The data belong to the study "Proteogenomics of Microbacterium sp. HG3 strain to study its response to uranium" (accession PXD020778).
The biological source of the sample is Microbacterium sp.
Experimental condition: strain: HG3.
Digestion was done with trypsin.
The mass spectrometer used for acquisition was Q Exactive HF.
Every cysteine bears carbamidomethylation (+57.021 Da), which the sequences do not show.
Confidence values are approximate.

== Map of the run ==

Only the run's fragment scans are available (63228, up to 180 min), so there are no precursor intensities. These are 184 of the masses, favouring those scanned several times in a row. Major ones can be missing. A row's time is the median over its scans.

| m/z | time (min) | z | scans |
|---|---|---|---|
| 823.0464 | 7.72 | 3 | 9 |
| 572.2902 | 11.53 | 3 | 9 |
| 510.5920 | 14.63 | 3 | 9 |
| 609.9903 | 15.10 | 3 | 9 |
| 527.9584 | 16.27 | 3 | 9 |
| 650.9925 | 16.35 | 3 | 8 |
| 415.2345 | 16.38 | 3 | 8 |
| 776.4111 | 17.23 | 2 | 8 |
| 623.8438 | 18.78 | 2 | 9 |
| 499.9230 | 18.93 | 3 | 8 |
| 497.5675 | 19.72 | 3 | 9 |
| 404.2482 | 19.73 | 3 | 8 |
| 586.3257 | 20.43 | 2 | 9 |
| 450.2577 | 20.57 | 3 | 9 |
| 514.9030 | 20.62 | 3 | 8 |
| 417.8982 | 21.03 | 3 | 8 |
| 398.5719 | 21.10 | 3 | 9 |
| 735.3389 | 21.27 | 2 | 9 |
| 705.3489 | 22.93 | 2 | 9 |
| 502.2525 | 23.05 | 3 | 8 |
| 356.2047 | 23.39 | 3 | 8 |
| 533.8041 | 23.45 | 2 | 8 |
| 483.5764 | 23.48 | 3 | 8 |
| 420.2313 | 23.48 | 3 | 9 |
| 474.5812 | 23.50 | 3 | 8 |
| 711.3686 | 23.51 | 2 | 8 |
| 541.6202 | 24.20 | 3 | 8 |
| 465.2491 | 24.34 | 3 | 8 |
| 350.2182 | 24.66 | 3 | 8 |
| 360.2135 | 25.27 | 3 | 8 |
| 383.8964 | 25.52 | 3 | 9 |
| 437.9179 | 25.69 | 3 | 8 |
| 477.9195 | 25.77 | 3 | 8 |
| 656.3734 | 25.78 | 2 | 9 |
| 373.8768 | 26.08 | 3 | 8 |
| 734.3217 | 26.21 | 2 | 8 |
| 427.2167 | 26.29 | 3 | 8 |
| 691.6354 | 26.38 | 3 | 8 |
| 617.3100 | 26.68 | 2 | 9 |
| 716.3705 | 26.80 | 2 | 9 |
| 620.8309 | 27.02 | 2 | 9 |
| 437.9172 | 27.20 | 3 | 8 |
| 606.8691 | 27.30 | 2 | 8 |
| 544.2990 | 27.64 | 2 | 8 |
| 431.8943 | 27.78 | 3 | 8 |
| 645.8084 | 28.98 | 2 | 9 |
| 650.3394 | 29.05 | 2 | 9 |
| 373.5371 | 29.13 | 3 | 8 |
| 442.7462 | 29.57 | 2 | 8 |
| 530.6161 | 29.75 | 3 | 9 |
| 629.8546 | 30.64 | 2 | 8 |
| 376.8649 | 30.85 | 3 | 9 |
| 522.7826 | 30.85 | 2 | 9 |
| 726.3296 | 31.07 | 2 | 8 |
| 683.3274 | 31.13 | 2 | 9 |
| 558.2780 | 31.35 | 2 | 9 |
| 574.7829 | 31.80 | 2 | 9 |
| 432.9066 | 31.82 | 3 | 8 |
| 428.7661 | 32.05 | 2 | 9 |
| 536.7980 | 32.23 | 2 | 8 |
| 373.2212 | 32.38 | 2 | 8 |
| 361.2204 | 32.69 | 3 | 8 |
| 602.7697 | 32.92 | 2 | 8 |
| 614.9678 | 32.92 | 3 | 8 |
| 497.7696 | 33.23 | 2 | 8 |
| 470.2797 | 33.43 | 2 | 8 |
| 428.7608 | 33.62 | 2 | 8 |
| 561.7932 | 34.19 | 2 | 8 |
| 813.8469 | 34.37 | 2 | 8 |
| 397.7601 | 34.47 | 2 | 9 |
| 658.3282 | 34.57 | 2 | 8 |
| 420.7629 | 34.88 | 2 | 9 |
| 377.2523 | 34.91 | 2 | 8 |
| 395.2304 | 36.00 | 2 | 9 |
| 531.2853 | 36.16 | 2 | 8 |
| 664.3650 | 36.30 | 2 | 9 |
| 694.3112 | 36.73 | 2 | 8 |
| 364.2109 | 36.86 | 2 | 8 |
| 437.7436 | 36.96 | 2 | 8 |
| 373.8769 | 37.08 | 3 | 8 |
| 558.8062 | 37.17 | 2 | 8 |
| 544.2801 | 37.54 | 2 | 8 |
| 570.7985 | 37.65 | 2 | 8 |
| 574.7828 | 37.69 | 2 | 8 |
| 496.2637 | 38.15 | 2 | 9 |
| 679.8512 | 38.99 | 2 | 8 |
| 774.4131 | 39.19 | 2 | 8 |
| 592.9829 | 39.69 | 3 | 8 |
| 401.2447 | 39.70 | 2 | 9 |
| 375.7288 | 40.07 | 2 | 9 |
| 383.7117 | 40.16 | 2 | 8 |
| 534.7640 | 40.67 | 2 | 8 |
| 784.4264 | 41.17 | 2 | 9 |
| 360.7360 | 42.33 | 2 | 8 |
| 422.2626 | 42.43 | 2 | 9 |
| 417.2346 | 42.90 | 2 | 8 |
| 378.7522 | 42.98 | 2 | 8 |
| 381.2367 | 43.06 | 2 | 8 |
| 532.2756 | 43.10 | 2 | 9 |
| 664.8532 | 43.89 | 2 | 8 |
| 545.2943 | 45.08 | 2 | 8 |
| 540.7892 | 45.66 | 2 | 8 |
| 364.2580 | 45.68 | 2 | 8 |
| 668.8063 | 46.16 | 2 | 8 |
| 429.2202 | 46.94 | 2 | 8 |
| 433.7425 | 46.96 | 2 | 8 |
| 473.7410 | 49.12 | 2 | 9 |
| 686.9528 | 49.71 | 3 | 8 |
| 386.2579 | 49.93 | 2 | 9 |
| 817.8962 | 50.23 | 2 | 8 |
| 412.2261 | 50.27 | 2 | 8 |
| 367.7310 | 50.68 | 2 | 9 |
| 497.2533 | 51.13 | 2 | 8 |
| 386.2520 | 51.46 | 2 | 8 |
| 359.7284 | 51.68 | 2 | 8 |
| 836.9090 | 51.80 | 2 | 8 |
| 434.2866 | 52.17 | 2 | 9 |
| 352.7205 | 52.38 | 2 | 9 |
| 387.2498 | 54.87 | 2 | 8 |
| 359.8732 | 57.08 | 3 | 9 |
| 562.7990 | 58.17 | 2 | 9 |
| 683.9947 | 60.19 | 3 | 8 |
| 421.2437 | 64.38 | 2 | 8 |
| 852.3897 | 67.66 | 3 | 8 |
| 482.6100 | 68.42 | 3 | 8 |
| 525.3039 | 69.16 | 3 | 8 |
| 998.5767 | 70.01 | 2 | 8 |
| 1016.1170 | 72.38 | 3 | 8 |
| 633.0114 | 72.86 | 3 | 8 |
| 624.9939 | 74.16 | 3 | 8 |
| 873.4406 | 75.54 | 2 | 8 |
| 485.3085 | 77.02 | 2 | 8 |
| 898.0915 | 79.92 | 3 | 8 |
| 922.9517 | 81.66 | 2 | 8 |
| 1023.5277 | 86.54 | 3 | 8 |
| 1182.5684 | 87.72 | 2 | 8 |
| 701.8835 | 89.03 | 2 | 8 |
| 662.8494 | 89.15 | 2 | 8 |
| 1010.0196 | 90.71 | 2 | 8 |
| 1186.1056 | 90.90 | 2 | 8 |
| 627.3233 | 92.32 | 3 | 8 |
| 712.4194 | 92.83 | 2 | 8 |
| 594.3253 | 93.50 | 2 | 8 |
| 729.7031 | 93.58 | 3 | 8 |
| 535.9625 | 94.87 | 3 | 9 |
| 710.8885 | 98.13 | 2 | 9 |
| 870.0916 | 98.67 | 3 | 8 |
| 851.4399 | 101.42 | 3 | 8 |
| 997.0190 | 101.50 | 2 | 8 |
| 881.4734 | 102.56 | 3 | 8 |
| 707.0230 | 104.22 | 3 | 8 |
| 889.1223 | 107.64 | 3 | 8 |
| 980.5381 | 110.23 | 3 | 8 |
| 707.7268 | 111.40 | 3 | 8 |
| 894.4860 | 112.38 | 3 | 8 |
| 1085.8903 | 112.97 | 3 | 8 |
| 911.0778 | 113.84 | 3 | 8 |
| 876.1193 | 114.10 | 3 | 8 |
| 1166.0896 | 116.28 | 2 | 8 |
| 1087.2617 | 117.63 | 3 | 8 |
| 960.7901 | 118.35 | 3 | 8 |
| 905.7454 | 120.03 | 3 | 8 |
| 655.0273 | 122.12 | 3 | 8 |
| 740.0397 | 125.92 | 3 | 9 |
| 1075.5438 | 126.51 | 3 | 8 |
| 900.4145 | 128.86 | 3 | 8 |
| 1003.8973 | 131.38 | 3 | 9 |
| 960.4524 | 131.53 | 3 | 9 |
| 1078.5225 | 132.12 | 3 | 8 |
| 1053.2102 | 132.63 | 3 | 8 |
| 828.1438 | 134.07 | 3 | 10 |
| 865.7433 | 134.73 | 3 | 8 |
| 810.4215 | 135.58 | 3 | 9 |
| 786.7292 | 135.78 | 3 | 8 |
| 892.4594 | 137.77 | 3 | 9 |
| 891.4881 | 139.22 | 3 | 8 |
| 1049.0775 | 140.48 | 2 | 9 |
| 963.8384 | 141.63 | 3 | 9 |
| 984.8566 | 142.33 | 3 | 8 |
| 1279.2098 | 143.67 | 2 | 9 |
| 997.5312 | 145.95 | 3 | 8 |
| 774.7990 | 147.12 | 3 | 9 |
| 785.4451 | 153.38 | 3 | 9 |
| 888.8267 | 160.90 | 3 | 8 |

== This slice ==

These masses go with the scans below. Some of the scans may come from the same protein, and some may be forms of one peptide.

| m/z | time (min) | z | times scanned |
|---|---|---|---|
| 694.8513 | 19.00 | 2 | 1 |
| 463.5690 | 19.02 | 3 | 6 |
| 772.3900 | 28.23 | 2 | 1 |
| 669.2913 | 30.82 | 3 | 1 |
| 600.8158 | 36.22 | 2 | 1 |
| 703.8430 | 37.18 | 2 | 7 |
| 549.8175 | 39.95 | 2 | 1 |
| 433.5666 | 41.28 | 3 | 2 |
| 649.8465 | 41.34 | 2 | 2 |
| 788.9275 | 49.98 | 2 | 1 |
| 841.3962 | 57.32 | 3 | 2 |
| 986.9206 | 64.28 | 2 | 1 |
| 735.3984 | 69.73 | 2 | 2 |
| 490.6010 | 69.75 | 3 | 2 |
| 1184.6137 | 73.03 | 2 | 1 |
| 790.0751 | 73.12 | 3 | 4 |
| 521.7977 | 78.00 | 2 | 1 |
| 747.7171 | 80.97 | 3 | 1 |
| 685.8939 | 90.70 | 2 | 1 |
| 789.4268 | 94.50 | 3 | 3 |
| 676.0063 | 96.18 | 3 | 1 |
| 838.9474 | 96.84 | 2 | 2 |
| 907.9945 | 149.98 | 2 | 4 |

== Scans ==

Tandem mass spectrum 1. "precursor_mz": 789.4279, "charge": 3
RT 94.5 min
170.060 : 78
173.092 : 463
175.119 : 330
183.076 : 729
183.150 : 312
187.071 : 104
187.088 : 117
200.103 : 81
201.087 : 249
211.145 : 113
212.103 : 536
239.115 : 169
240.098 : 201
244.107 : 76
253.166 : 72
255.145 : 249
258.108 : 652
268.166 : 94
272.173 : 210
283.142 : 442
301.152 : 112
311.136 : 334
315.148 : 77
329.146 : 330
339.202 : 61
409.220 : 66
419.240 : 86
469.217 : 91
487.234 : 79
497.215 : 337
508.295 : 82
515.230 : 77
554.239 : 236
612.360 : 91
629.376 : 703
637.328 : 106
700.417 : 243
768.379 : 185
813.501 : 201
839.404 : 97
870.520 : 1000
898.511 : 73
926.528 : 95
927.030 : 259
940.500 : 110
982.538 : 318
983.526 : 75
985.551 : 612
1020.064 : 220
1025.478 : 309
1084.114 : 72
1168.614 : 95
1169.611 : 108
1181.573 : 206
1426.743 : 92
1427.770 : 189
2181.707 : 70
Best candidate: EAGAWGVLRPGTSVN[Deamidated]GLAPLFPR 99%
Source protein: Methionine--tRNA ligase (metG, A0AAJ5V8S7, Microbacterium maritypicum)
Peak identities: y1+ (175.119), y2+ (272.173), y3+ (419.240), y5+ (629.376), y6+ (700.417), y7+ (813.501), y8+ (870.520), y9+ (985.551), y18++ (926.528), b2+ (201.087), b3+ (258.108), b4+ (329.146), b5+ (515.230), b9+ (940.500), y2-NH3+ (255.145), y5-NH3+ (612.360), b2-H2O+ (183.076), b3-H2O+ (240.098), b4-H2O+ (311.136), b5-H2O+ (497.215), b6-H2O+ (554.239), b16-H2O++ (768.379), a2+ (173.092), a4+ (301.152), a5+ (487.234), int. PL-CO (183.150), int. AGA (200.103), int. PL (211.145), int. WG (244.107), int. GAW (315.148), int. GLAP (339.202)

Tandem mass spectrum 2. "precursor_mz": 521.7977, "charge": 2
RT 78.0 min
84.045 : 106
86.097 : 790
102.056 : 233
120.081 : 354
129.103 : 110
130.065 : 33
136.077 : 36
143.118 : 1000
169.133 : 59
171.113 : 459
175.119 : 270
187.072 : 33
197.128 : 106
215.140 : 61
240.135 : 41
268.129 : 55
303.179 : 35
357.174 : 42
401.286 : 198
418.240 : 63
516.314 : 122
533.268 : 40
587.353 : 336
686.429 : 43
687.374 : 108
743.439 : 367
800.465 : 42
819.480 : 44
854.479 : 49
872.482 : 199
Best candidate: GLEGVADLLR 99%
Source protein: ATP-dependent helicase (F6W70_02595, A0AAD3X352, Microbacterium maritypicum)
Peak identities: y1+ (175.119), y3+ (401.286), y4+ (516.314), y5+ (587.353), y7+ (743.439), y8+ (872.482), b2+ (171.113), b4+ (357.174), y8-H2O+ (854.479), a2+ (143.118), int. EG (187.072), imm. E-H2O (84.045), imm. L/I (86.097), imm. E (102.056)

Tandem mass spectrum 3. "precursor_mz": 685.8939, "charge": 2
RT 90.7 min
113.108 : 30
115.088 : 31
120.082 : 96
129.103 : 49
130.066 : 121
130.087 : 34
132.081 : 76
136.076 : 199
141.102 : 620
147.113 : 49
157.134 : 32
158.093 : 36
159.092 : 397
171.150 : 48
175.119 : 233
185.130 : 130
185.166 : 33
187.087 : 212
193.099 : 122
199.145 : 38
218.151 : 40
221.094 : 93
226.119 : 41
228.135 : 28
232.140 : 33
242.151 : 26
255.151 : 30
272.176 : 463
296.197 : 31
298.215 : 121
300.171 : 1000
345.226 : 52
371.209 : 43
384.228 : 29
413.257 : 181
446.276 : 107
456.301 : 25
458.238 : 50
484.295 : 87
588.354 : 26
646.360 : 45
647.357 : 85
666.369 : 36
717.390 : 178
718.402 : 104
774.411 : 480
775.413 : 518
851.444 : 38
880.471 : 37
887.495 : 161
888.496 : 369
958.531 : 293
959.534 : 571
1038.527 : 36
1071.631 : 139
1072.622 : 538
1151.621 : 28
Best candidate: LWIALGAAETLGR 99%
Source protein: a variant or close relative of Methionine--tRNA ligase (metG, A0AAJ5V8S7, Microbacterium maritypicum)
Peak identities: y1+ (175.119), y2+ (232.140), y3+ (345.226), y4+ (446.276), y7+ (717.390), y8+ (774.411), y9+ (887.495), y10+ (958.531), b2+ (300.171), b3+ (413.257), b4+ (484.295), y1-NH3+ (158.093), a2+ (272.176), a4+ (456.301), int. IA-CO (157.134), int. IA (185.130), int. ALG (242.151), int. IAL (298.215), int. WIA (371.209), imm. W (159.092)

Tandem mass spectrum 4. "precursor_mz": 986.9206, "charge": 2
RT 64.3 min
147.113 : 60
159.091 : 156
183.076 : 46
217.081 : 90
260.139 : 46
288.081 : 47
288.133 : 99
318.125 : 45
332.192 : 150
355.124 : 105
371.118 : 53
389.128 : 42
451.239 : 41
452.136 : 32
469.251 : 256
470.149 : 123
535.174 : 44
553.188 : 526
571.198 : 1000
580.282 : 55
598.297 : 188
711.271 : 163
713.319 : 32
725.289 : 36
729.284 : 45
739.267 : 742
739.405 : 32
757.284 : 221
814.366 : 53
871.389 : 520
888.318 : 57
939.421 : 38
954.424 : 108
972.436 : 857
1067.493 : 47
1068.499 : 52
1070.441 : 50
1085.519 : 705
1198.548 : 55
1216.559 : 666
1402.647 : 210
Best candidate: [Gln->pyro-Glu]-QAGDDTWMLTGTDEHGQK 99%
Source protein: Methionine--tRNA ligase (metG, A0AAJ5V8S7, Microbacterium maritypicum)
Peak identities: y1+ (147.113), y3+ (332.192), y4+ (469.251), y5+ (598.297), y6+ (713.319), y7+ (814.366), y8+ (871.389), y9+ (972.436), y10+ (1085.519), y11+ (1216.559), y12+ (1402.647), b2+ (183.076), b4+ (355.124), b5+ (470.149), b6+ (571.198), b7+ (757.284), b8+ (888.318), y4-H2O+ (451.239), y5-H2O+ (580.282), y9-H2O+ (954.424), y10-NH3+ (1068.499), y11-H2O+ (1198.548), b5-H2O+ (452.136), b6-H2O+ (553.188), b7-H2O+ (739.267), a7+ (729.284), int. DT (217.081), int. TW-CO (260.139), int. GDD (288.081), int. TW (288.133), int. WM (318.125), int. GDDT (389.128), imm. W (159.091)

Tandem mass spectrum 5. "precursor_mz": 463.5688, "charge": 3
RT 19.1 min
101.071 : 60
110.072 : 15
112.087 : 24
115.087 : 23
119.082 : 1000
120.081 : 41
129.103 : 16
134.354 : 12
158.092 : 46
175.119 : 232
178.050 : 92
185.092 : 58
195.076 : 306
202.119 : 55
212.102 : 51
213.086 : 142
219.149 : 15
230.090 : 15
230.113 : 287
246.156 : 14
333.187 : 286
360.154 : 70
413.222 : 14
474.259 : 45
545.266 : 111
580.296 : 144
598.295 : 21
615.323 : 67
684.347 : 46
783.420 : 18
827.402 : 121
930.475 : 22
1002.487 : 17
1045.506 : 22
Best candidate: TQPDFVRPDSAR 99%
Source protein: Methionine--tRNA ligase (metG, A0AAJ5V8S7, Microbacterium maritypicum)
Peak identities: y1+ (175.119), y2+ (246.156), y3+ (333.187), y5+ (545.266), y8++ (474.259), y10++ (580.296), b2+ (230.113), y1-NH3+ (158.092), y6-NH3+ (684.347), y8-NH3+ (930.475), y9-NH3+ (1045.506), b2-H2O+ (212.102), b2-NH3+ (213.086), b7-NH3+ (827.402), a2+ (202.119), int. PDF (360.154), int. PDFVR (615.323), imm. Q (101.071), imm. R-NH3 (112.087), imm. F (120.081)

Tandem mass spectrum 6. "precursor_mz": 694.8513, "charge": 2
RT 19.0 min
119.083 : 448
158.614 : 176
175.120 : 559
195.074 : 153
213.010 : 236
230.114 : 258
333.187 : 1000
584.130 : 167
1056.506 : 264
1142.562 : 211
Same neutral mass as scan 5, in a different charge state and at about the same time. Recurring here: scan 5's b2+, y1+ and y3+.
Best candidate: TQPDFVRPDSAR 90%
Source protein: Methionine--tRNA ligase (metG, A0AAJ5V8S7, Microbacterium maritypicum)
Peak identities: y1+ (175.120), y3+ (333.187), b2+ (230.114), b9+ (1056.506), y10-NH3+ (1142.562)

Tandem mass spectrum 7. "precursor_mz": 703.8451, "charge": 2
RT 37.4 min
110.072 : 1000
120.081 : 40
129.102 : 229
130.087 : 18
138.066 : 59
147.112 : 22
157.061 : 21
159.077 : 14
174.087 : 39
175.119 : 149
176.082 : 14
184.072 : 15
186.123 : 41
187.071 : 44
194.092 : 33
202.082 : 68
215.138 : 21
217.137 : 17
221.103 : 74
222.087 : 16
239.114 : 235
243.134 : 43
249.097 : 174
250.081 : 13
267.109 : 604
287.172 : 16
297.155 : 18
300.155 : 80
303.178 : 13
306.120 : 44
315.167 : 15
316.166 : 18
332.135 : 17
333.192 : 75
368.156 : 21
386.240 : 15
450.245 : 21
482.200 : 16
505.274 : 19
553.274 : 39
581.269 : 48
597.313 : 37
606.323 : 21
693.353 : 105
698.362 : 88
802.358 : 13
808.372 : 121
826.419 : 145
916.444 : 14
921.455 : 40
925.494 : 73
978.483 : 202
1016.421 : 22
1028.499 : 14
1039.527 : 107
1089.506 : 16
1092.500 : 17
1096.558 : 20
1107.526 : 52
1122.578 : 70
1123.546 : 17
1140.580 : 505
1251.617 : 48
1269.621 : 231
Best candidate: HETNVQTFFQR 99%
Source protein: Methionine--tRNA ligase (metG, A0AAJ5V8S7, Microbacterium maritypicum)
Peak identities: y1+ (175.119), y2+ (303.178), y3+ (450.245), y4+ (597.313), y5+ (698.362), y6+ (826.419), y7+ (925.494), y8+ (1039.527), y9+ (1140.580), y10+ (1269.621), b2+ (267.109), b3+ (368.156), b4+ (482.200), b5+ (581.269), y9-H2O+ (1122.578), y9-NH3+ (1123.546), y10-H2O+ (1251.617), b2-H2O+ (249.097), a2+ (239.114), a5+ (553.274), int. TNV-H2O (297.155), int. TNV (315.167), imm. H (110.072), imm. F (120.081)
Probable second peptide in the scan: ADLEGLDSTTASAR [z=2] - b2+ (187.071), b3+ (300.155), y5+ (505.274), y6+ (606.323), y7+ (693.353), y10+ (978.483), y11+ (1107.526)

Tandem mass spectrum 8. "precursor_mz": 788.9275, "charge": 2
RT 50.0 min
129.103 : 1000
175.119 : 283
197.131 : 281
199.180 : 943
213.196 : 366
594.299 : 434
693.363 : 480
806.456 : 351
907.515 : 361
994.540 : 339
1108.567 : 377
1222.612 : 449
Best candidate: ILQNNSTIVFANSR 99%
Source protein: ATP-dependent helicase (F6W70_02595, A0AAD3X352, Microbacterium maritypicum)
Peak identities: y1+ (175.119), y5+ (594.299), y6+ (693.363), y7+ (806.456), y8+ (907.515), y9+ (994.540), y10+ (1108.567), y11+ (1222.612), a2+ (199.180)

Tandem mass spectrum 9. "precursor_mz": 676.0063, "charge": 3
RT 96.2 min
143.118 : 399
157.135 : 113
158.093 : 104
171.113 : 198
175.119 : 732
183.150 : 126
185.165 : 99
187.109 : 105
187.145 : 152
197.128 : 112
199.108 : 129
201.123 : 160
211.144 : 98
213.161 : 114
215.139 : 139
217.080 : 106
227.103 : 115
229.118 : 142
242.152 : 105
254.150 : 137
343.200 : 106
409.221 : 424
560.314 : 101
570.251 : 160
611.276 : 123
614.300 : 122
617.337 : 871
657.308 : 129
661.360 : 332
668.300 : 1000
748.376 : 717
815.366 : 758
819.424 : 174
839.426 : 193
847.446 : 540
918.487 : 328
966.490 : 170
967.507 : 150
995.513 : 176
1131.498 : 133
Best candidate: LTGIAPTEITDVFGSDAYR 90%
Source protein: Methionine--tRNA ligase (metG, A0AAJ5V8S7, Microbacterium maritypicum)
Peak identities: y1+ (175.119), y3+ (409.221), y5+ (611.276), y6+ (668.300), y7+ (815.366), b2+ (215.139), y1-NH3+ (158.093), b2-H2O+ (197.128), b3-H2O+ (254.150), a2+ (187.145), int. GIA (242.152), int. TGIA (343.200), int. PTEITD (657.308)
Probable second peptide in the scan: PEASANIGVVGLAVMGSNLAR [z=3] - b2+ (227.103), y5+ (560.314), b6+ (570.251), y6+ (617.337), y7+ (748.376), b9+ (839.426), y8+ (847.446), y9+ (918.487), b11+ (995.513)

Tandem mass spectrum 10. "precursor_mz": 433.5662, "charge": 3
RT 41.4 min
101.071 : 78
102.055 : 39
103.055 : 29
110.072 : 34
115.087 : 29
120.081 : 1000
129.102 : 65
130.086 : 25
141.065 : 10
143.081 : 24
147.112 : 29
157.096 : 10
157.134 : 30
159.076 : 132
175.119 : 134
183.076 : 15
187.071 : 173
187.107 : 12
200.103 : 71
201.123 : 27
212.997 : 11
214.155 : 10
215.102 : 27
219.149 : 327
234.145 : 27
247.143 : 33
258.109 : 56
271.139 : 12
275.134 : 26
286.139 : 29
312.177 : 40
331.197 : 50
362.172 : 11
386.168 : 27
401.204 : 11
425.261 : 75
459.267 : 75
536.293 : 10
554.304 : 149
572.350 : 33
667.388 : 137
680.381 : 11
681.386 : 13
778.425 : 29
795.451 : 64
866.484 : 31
Best candidate: FVDAAQIELHR 99%
Peak identities: y1+ (175.119), y2+ (312.177), y3+ (425.261), y4+ (554.304), y5+ (667.388), y6+ (795.451), y7+ (866.484), b2+ (247.143), b3+ (362.172), y4-H2O+ (536.293), y6-NH3+ (778.425), a2+ (219.149), int. AA-CO (115.087), int. AA (143.081), int. DA-CO (159.076), int. DA (187.071), int. VD-CO (187.107), int. AQ (200.103), int. VD (215.102), int. DAA (258.109), int. AAQ (271.139), int. VDA (286.139), int. DAAQ (386.168), imm. Q (101.071), imm. E (102.055), imm. H (110.072), imm. F (120.081)

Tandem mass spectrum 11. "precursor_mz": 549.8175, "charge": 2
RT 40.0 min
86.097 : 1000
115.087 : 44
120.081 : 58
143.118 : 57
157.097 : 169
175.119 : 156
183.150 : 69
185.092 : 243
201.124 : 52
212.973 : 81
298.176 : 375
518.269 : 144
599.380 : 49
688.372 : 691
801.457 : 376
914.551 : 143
Best candidate: SPLIGIGQSAR 99%
Source protein: ATP-dependent helicase (F6W70_02595, A0AAD3X352, Microbacterium maritypicum)
Peak identities: y1+ (175.119), y5+ (518.269), y7+ (688.372), y8+ (801.457), y9+ (914.551), b2+ (185.092), b3+ (298.176), a2+ (157.097), imm. L/I (86.097)

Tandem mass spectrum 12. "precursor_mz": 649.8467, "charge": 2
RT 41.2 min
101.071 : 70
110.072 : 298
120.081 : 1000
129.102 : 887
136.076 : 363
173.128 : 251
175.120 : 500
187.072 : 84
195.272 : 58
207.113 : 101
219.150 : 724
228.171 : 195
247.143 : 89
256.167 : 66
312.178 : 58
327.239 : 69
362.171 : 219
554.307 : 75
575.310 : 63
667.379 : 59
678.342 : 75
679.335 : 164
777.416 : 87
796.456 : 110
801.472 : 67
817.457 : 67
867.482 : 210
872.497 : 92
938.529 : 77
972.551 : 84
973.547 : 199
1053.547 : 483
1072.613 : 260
Same neutral mass as scan 10, in a different charge state and at about the same time. The peaks in common include scan 10's b2+, b3+, y1+, y2+, y4+ and y5+.
Best candidate: FVDAAQIELHR 99%
Peak identities: y1+ (175.120), y2+ (312.178), y4+ (554.307), y5+ (667.379), b2+ (247.143), b3+ (362.171), a2+ (219.150), int. DA (187.072), imm. Q (101.071), imm. H (110.072), imm. F (120.081)

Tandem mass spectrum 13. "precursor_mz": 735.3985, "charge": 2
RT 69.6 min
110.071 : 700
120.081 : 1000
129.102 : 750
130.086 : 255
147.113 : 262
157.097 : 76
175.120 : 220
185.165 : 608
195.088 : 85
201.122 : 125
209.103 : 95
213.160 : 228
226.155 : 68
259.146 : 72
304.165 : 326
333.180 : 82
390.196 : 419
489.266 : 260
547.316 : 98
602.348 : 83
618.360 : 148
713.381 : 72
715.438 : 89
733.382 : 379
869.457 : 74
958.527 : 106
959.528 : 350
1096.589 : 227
Best candidate: GVFAHGWLLVGGEK 99%
Source protein: Methionine--tRNA ligase (metG, A0AAJ5V8S7, Microbacterium maritypicum)
Peak identities: y1+ (147.113), y3+ (333.180), y4+ (390.196), y5+ (489.266), y6+ (602.348), y7+ (715.438), y9+ (958.527), b2+ (157.097), b3+ (304.165), y1-NH3+ (130.086), a2+ (129.102), int. LV-CO (185.165), int. HG (195.088), int. AH (209.103), int. LV (213.160), imm. H (110.071), imm. F (120.081)

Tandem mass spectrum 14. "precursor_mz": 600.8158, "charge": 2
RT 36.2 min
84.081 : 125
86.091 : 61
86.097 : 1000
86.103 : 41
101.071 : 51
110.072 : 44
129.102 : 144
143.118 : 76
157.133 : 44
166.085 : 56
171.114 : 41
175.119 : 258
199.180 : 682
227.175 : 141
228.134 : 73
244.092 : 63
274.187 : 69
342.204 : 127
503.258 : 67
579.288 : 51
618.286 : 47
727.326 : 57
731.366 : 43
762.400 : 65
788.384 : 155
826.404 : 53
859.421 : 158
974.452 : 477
Best candidate: LIDAGLDEQAR 99%
Source protein: ATP-dependent helicase (F6W70_02595, A0AAD3X352, Microbacterium maritypicum)
Peak identities: y1+ (175.119), y4+ (503.258), y5+ (618.286), y6+ (731.366), y7+ (788.384), y8+ (859.421), y9+ (974.452), b2+ (227.175), b3+ (342.204), a2+ (199.180), int. GL-CO (143.118), int. GL (171.114), int. DAG (244.092), imm. L/I (86.097), imm. Q (101.071)

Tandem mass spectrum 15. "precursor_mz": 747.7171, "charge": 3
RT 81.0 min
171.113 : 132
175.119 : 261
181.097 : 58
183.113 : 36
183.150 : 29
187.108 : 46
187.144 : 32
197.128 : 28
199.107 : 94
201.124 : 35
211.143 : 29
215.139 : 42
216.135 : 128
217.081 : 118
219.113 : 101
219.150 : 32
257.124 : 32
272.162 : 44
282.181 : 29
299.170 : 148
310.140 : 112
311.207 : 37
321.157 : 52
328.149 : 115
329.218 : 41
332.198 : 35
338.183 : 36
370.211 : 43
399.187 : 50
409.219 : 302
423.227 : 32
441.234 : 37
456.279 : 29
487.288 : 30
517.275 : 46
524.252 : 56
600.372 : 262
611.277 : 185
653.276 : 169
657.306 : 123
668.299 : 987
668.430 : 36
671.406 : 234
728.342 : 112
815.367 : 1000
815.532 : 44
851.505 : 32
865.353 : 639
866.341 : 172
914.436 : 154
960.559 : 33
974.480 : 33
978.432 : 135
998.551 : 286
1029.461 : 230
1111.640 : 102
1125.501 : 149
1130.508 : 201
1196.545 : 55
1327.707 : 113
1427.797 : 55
Relative to scan 9, the neutral mass is about 215.13 Da heavier. The peaks in common include that scan's y1+, y3+, y5+, y6+ and y7+.
Best candidate: SKLTGIAPTEITDVFGSDAYR 99%
Source protein: Methionine--tRNA ligase (metG, A0AAJ5V8S7, Microbacterium maritypicum)
Peak identities: y1+ (175.119), y2+ (338.183), y3+ (409.219), y4+ (524.252), y5+ (611.277), y6+ (668.299), y7+ (815.367), y8+ (914.436), y9+ (1029.461), y10+ (1130.508), b2+ (216.135), b3+ (329.218), b5+ (487.288), b6+ (600.372), b7+ (671.406), b10+ (998.551), b11+ (1111.640), b13+ (1327.707), y2-NH3+ (321.157), y7-H2O++ (399.187), y13-H2O++ (728.342), b2-NH3+ (199.107), b3-H2O+ (311.207), b9-H2O+ (851.505), int. GI (171.113), int. LT-CO (187.144), int. LT-H2O (197.128), int. LT (215.139), int. TD (217.081), int. LTG (272.162), int. IAP (282.181), int. PTE-H2O (310.140), int. PTE (328.149), int. PTEI (441.234), int. PTEITD (657.306)

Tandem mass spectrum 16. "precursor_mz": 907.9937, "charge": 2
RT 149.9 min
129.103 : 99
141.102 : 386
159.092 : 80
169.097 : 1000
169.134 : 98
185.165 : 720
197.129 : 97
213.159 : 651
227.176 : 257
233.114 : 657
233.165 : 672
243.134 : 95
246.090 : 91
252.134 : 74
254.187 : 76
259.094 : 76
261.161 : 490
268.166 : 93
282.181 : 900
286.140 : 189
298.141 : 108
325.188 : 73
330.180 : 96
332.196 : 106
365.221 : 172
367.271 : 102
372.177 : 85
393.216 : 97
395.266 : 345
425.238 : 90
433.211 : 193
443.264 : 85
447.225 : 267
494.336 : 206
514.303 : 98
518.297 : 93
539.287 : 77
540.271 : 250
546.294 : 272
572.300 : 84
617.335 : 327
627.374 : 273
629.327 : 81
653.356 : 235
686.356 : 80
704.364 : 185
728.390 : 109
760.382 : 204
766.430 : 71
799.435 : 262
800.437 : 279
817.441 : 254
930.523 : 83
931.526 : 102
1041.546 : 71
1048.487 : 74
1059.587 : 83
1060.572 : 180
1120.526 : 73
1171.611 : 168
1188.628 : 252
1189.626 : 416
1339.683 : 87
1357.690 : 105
Best candidate: FIADVASILEEPALLVD 99%
Peak identities: y2+ (233.114), y6+ (627.374), b2+ (261.161), b3+ (332.196), b4+ (447.225), b5+ (546.294), b6+ (617.335), b7+ (704.364), b8+ (817.441), b9+ (930.523), b10+ (1059.587), b11+ (1188.628), b7-H2O+ (686.356), b8-H2O+ (799.435), b10-H2O+ (1041.546), a2+ (233.165), a5+ (518.297), int. PAL (282.181), int. ADV (286.140), int. EPA (298.141), int. LEE (372.177), int. PALL (395.266), int. PALLV (494.336)

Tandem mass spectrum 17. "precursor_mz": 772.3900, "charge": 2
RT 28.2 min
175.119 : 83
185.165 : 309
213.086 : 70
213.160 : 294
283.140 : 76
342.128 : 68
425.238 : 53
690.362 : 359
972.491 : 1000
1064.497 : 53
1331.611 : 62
Best candidate: LVETEPGQPSPYAR 90%
Source protein: ATP-dependent helicase (F6W70_02595, A0AAD3X352, Microbacterium maritypicum)
Peak identities: y1+ (175.119), y6+ (690.362), y9+ (972.491), y12+ (1331.611), b2+ (213.160), b4-H2O+ (425.238), a2+ (185.165), int. PGQ (283.140)

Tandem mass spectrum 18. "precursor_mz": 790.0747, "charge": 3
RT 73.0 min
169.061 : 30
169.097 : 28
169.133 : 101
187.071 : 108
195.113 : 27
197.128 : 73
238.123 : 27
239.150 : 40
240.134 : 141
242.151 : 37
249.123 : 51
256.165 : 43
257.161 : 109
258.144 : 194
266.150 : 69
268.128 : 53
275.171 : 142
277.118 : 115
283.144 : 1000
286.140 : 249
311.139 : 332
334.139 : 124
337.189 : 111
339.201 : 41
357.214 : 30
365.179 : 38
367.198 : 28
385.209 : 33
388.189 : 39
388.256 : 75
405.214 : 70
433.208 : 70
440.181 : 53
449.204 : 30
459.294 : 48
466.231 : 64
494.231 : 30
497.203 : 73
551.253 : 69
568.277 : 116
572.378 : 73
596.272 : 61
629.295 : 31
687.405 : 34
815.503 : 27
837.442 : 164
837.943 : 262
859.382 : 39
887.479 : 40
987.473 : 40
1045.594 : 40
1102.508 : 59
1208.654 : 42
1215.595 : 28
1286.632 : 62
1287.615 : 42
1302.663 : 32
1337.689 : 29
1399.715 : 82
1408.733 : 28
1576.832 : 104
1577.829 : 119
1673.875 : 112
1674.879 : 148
Best candidate: YFEGVVPPAAEYTEKDLAIQK 99%
Source protein: Methionine--tRNA ligase (metG, A0AAJ5V8S7, Microbacterium maritypicum)
Peak identities: y2+ (275.171), y3+ (388.256), y4+ (459.294), y5+ (572.378), y6+ (687.405), y7+ (815.503), y9+ (1045.594), y10+ (1208.654), y11+ (1337.689), y12+ (1408.733), y14+ (1576.832), y15+ (1673.875), y15++ (837.442), b2+ (311.139), b3+ (440.181), b4+ (497.203), b5+ (596.272), y2-H2O+ (257.161), y2-NH3+ (258.144), a2+ (283.144), a5+ (568.277), int. EG-H2O (169.061), int. PA (169.097), int. VP-CO (169.133), int. EG (187.071), int. PP (195.113), int. VP (197.128), int. PAA (240.134), int. IQ (242.151), int. FE-CO (249.123), int. GVV (256.165), int. PPA (266.150), int. EGV-H2O (268.128), int. FE (277.118), int. EGV (286.140), int. FEG (334.139), int. PPAA (337.189), int. KDL (357.214), int. EGVV (385.209), int. FEGV (433.208), int. PPAAE (466.231), int. PPAAEY (629.295), y15++ M+1 (837.943), y14+ M+1 (1577.829), y15+ M+1 (1674.879)

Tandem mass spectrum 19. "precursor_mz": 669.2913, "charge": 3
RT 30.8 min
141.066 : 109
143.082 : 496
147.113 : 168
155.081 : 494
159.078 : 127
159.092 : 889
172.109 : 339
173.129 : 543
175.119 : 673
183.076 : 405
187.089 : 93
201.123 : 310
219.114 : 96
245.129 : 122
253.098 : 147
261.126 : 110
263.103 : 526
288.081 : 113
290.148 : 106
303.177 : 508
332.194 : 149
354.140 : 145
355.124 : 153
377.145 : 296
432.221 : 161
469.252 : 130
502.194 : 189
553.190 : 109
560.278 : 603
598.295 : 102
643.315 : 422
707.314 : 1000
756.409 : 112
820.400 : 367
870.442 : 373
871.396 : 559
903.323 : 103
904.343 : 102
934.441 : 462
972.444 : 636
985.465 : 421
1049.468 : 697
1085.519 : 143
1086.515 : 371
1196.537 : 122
Against scan 4, the neutral mass is about 33.03 Da heavier. Shared peaks include that scan's y1+, y3+, y4+, y5+, y8+, y9+ and y10+.
Best candidate: QAGDDTWM[Oxidation]LTGTDEHGQK 90%
Source protein: Methionine--tRNA ligase (metG, A0AAJ5V8S7, Microbacterium maritypicum)
Peak identities: y1+ (147.113), y3+ (332.194), y4+ (469.252), y5+ (598.295), y8+ (871.396), y9+ (972.444), y10+ (1085.519), b2-NH3+ (183.076), b4-H2O+ (354.140), b4-NH3+ (355.124), b8-H2O+ (903.323), a2+ (172.109), int. GDD (288.081), imm. W (159.092)
Probable second peptide in the scan: AAFDNLM[Oxidation]QEQR [z=2] - b2+ (143.082), y1+ (175.119), b3+ (290.148), y2+ (303.177), y3+ (432.221), y4+ (560.278), y5+ (707.314), y6+ (820.400), y7+ (934.441), y8+ (1049.468), y9+ (1196.537)

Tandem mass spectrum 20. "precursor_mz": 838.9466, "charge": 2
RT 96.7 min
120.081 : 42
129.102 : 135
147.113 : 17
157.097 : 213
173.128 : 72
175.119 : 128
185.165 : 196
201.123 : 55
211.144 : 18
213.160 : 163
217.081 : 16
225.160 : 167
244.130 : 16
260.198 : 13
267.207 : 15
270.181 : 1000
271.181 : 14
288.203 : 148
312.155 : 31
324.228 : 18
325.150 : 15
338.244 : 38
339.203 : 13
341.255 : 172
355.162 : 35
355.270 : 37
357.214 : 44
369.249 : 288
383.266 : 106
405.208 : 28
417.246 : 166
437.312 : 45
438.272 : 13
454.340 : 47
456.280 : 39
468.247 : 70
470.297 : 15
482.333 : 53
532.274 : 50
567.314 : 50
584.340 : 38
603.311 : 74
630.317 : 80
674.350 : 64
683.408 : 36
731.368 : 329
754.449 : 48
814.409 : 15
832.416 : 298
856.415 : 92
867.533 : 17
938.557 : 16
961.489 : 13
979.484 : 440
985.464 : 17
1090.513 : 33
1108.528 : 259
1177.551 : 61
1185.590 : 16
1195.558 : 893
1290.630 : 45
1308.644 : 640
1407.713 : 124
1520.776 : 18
Best candidate: GVLVLSEFTGAADELR 99%
Source protein: Trehalose-6-phosphate synthase (PWF71_09415, A0AAJ5SJM2, Microbacterium maritypicum)
Peak identities: y1+ (175.119), y2+ (288.203), y3+ (417.246), y4+ (532.274), y5+ (603.311), y6+ (674.350), y7+ (731.368), y8+ (832.416), y9+ (979.484), y10+ (1108.528), y11+ (1195.558), y12+ (1308.644), y13+ (1407.713), b2+ (157.097), b3+ (270.181), b4+ (369.249), b5+ (482.333), y8-H2O+ (814.409), y10-H2O+ (1090.513), y11-H2O+ (1177.551), y12-H2O+ (1290.630), a2+ (129.102), a4+ (341.255), a5+ (454.340), int. LS-CO (173.128), int. VL-CO (185.165), int. LS (201.123), int. VL (213.160), int. SE (217.081), imm. F (120.081)

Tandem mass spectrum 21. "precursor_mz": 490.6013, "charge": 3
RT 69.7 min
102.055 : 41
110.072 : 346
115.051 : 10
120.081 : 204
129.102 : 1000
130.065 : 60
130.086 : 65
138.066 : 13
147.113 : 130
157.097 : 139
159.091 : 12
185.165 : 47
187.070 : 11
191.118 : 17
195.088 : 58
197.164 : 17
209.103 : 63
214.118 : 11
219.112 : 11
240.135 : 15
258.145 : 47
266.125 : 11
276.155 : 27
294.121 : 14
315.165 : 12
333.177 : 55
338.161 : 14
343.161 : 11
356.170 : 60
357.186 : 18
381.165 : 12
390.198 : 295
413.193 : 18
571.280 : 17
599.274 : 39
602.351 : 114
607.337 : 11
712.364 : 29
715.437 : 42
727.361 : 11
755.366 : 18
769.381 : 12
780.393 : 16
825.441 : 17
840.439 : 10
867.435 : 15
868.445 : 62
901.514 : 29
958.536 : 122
Same neutral mass as scan 13, at another charge and at about the same time. Shared peaks include scan 13's b2+, y1+, y3+, y4+, y6+, y7+ and y9+.
Best candidate: GVFAHGWLLVGGEK 99%
Source protein: Methionine--tRNA ligase (metG, A0AAJ5V8S7, Microbacterium maritypicum)
Peak identities: y1+ (147.113), y2+ (276.155), y3+ (333.177), y4+ (390.198), y6+ (602.351), y7+ (715.437), y8+ (901.514), y9+ (958.536), b2+ (157.097), b7+ (755.366), b8+ (868.445), y1-NH3+ (130.086), y2-H2O+ (258.145), y3-H2O+ (315.165), a2+ (129.102), int. GG (115.051), int. GE (187.070), int. FA-CO (191.118), int. HG (195.088), int. AH (209.103), int. VGG (214.118), int. FA (219.112), int. AHG (266.125), int. VGGE (343.161), int. FAH (356.170), int. HGW (381.165), int. FAHG (413.193), imm. E (102.055), imm. H (110.072), imm. F (120.081), imm. W (159.091)

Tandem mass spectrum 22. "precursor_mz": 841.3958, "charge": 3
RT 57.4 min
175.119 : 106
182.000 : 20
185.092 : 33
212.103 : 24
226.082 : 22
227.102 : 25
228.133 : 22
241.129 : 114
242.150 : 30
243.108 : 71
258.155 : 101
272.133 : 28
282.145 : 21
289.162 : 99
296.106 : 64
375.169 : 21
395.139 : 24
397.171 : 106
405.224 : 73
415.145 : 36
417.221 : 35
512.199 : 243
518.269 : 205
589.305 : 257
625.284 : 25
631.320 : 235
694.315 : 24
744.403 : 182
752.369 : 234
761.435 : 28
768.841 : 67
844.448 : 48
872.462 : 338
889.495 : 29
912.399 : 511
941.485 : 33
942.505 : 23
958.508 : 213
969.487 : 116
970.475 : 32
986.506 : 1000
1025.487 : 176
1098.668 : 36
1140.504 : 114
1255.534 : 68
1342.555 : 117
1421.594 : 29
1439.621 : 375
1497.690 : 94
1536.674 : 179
Best candidate: TRFPELQNPPSDDICYATQNR 99%
Peak identities: y1+ (175.119), y2+ (289.162), y3+ (417.221), y4+ (518.269), y5+ (589.305), y6+ (752.369), y7+ (912.399), y8+ (1025.487), y9+ (1140.504), y10+ (1255.534), y12+ (1439.621), y13+ (1536.674), y13++ (768.841), b2+ (258.155), b3+ (405.224), b5+ (631.320), b6+ (744.403), b7+ (872.462), b8+ (986.506), b13+ (1497.690), y2-NH3+ (272.133), b2-NH3+ (241.129), b8-NH3+ (969.487), a8+ (958.508), int. PS (185.092), int. NP (212.103), int. PE (227.102), int. LQ (242.150), int. QN (243.108), int. PPS (282.145), int. CYA (395.139), int. PPSD (397.171), int. PSDD (415.145), int. PPSDD (512.199), int. PPSDDI (625.284)

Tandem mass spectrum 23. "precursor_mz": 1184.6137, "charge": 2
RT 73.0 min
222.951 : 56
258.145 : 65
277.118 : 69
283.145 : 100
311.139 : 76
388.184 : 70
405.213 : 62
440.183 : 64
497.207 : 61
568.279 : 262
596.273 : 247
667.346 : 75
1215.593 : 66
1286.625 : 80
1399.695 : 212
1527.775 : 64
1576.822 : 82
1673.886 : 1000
Same neutral mass as scan 18, in a different charge state and at about the same time. Shared peaks include scan 18's b2+, b3+, b4+, b5+, y14+ and y15+.
Best candidate: YFEGVVPPAAEYTEKDLAIQK 90%
Source protein: Methionine--tRNA ligase (metG, A0AAJ5V8S7, Microbacterium maritypicum)
Peak identities: y14+ (1576.822), y15+ (1673.886), b2+ (311.139), b3+ (440.183), b4+ (497.207), b5+ (596.273), y2-NH3+ (258.145), a2+ (283.145), a5+ (568.279), int. FE (277.118)

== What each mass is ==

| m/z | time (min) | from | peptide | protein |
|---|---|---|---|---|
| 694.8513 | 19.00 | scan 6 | TQPDFVRPDSAR | metG |
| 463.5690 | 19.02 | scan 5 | TQPDFVRPDSAR | metG |
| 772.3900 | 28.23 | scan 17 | LVETEPGQPSPYAR | ATP-dependent helicase (A0AAD3X352) |
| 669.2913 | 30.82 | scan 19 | QAGDDTWM[Oxidation]LTGTDEHGQK | metG |
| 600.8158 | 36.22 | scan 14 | LIDAGLDEQAR | ATP-dependent helicase (A0AAD3X352) |
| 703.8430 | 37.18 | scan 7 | HETNVQTFFQR | metG |
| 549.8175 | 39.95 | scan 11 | SPLIGIGQSAR | ATP-dependent helicase (A0AAD3X352) |
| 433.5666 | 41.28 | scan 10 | FVDAAQIELHR | - |
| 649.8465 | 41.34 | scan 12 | FVDAAQIELHR | - |
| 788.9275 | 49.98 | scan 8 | ILQNNSTIVFANSR | ATP-dependent helicase (A0AAD3X352) |
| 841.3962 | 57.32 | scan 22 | TRFPELQNPPSDDICYATQNR | - |
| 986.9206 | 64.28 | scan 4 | [Gln->pyro-Glu]-QAGDDTWMLTGTDEHGQK | metG |
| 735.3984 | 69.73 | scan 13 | GVFAHGWLLVGGEK | metG |
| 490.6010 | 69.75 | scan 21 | GVFAHGWLLVGGEK | metG |
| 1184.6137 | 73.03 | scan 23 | YFEGVVPPAAEYTEKDLAIQK | metG |
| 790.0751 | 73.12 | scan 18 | YFEGVVPPAAEYTEKDLAIQK | metG |
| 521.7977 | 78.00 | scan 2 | GLEGVADLLR | ATP-dependent helicase (A0AAD3X352) |
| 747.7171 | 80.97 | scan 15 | SKLTGIAPTEITDVFGSDAYR | metG |
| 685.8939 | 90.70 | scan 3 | LWIALGAAETLGR | a variant or close relative of metG |
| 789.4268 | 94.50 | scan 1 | EAGAWGVLRPGTSVN[Deamidated]GLAPLFPR | metG |
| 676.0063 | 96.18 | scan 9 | LTGIAPTEITDVFGSDAYR | metG |
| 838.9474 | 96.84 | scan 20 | GVLVLSEFTGAADELR | Trehalose-6-phosphate synthase (A0AAJ5SJM2) |
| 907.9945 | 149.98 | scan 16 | FIADVASILEEPALLVD | - |

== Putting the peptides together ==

- Scans 1, 3, 4, 5, 6, 7, 9, 13, 15, 18, 19, 21 and 23: 9 peptides of Methionine--tRNA ligase (metG, A0AAJ5V8S7, Microbacterium maritypicum) or of its close relatives.
- Scans 2, 8, 11, 14 and 17: 5 peptides of ATP-dependent helicase (F6W70_02595, A0AAD3X352, Microbacterium maritypicum). These scans cover residues 101-111, 291-304, 649-659, 852-865 and 934-943 of its 1526 residues.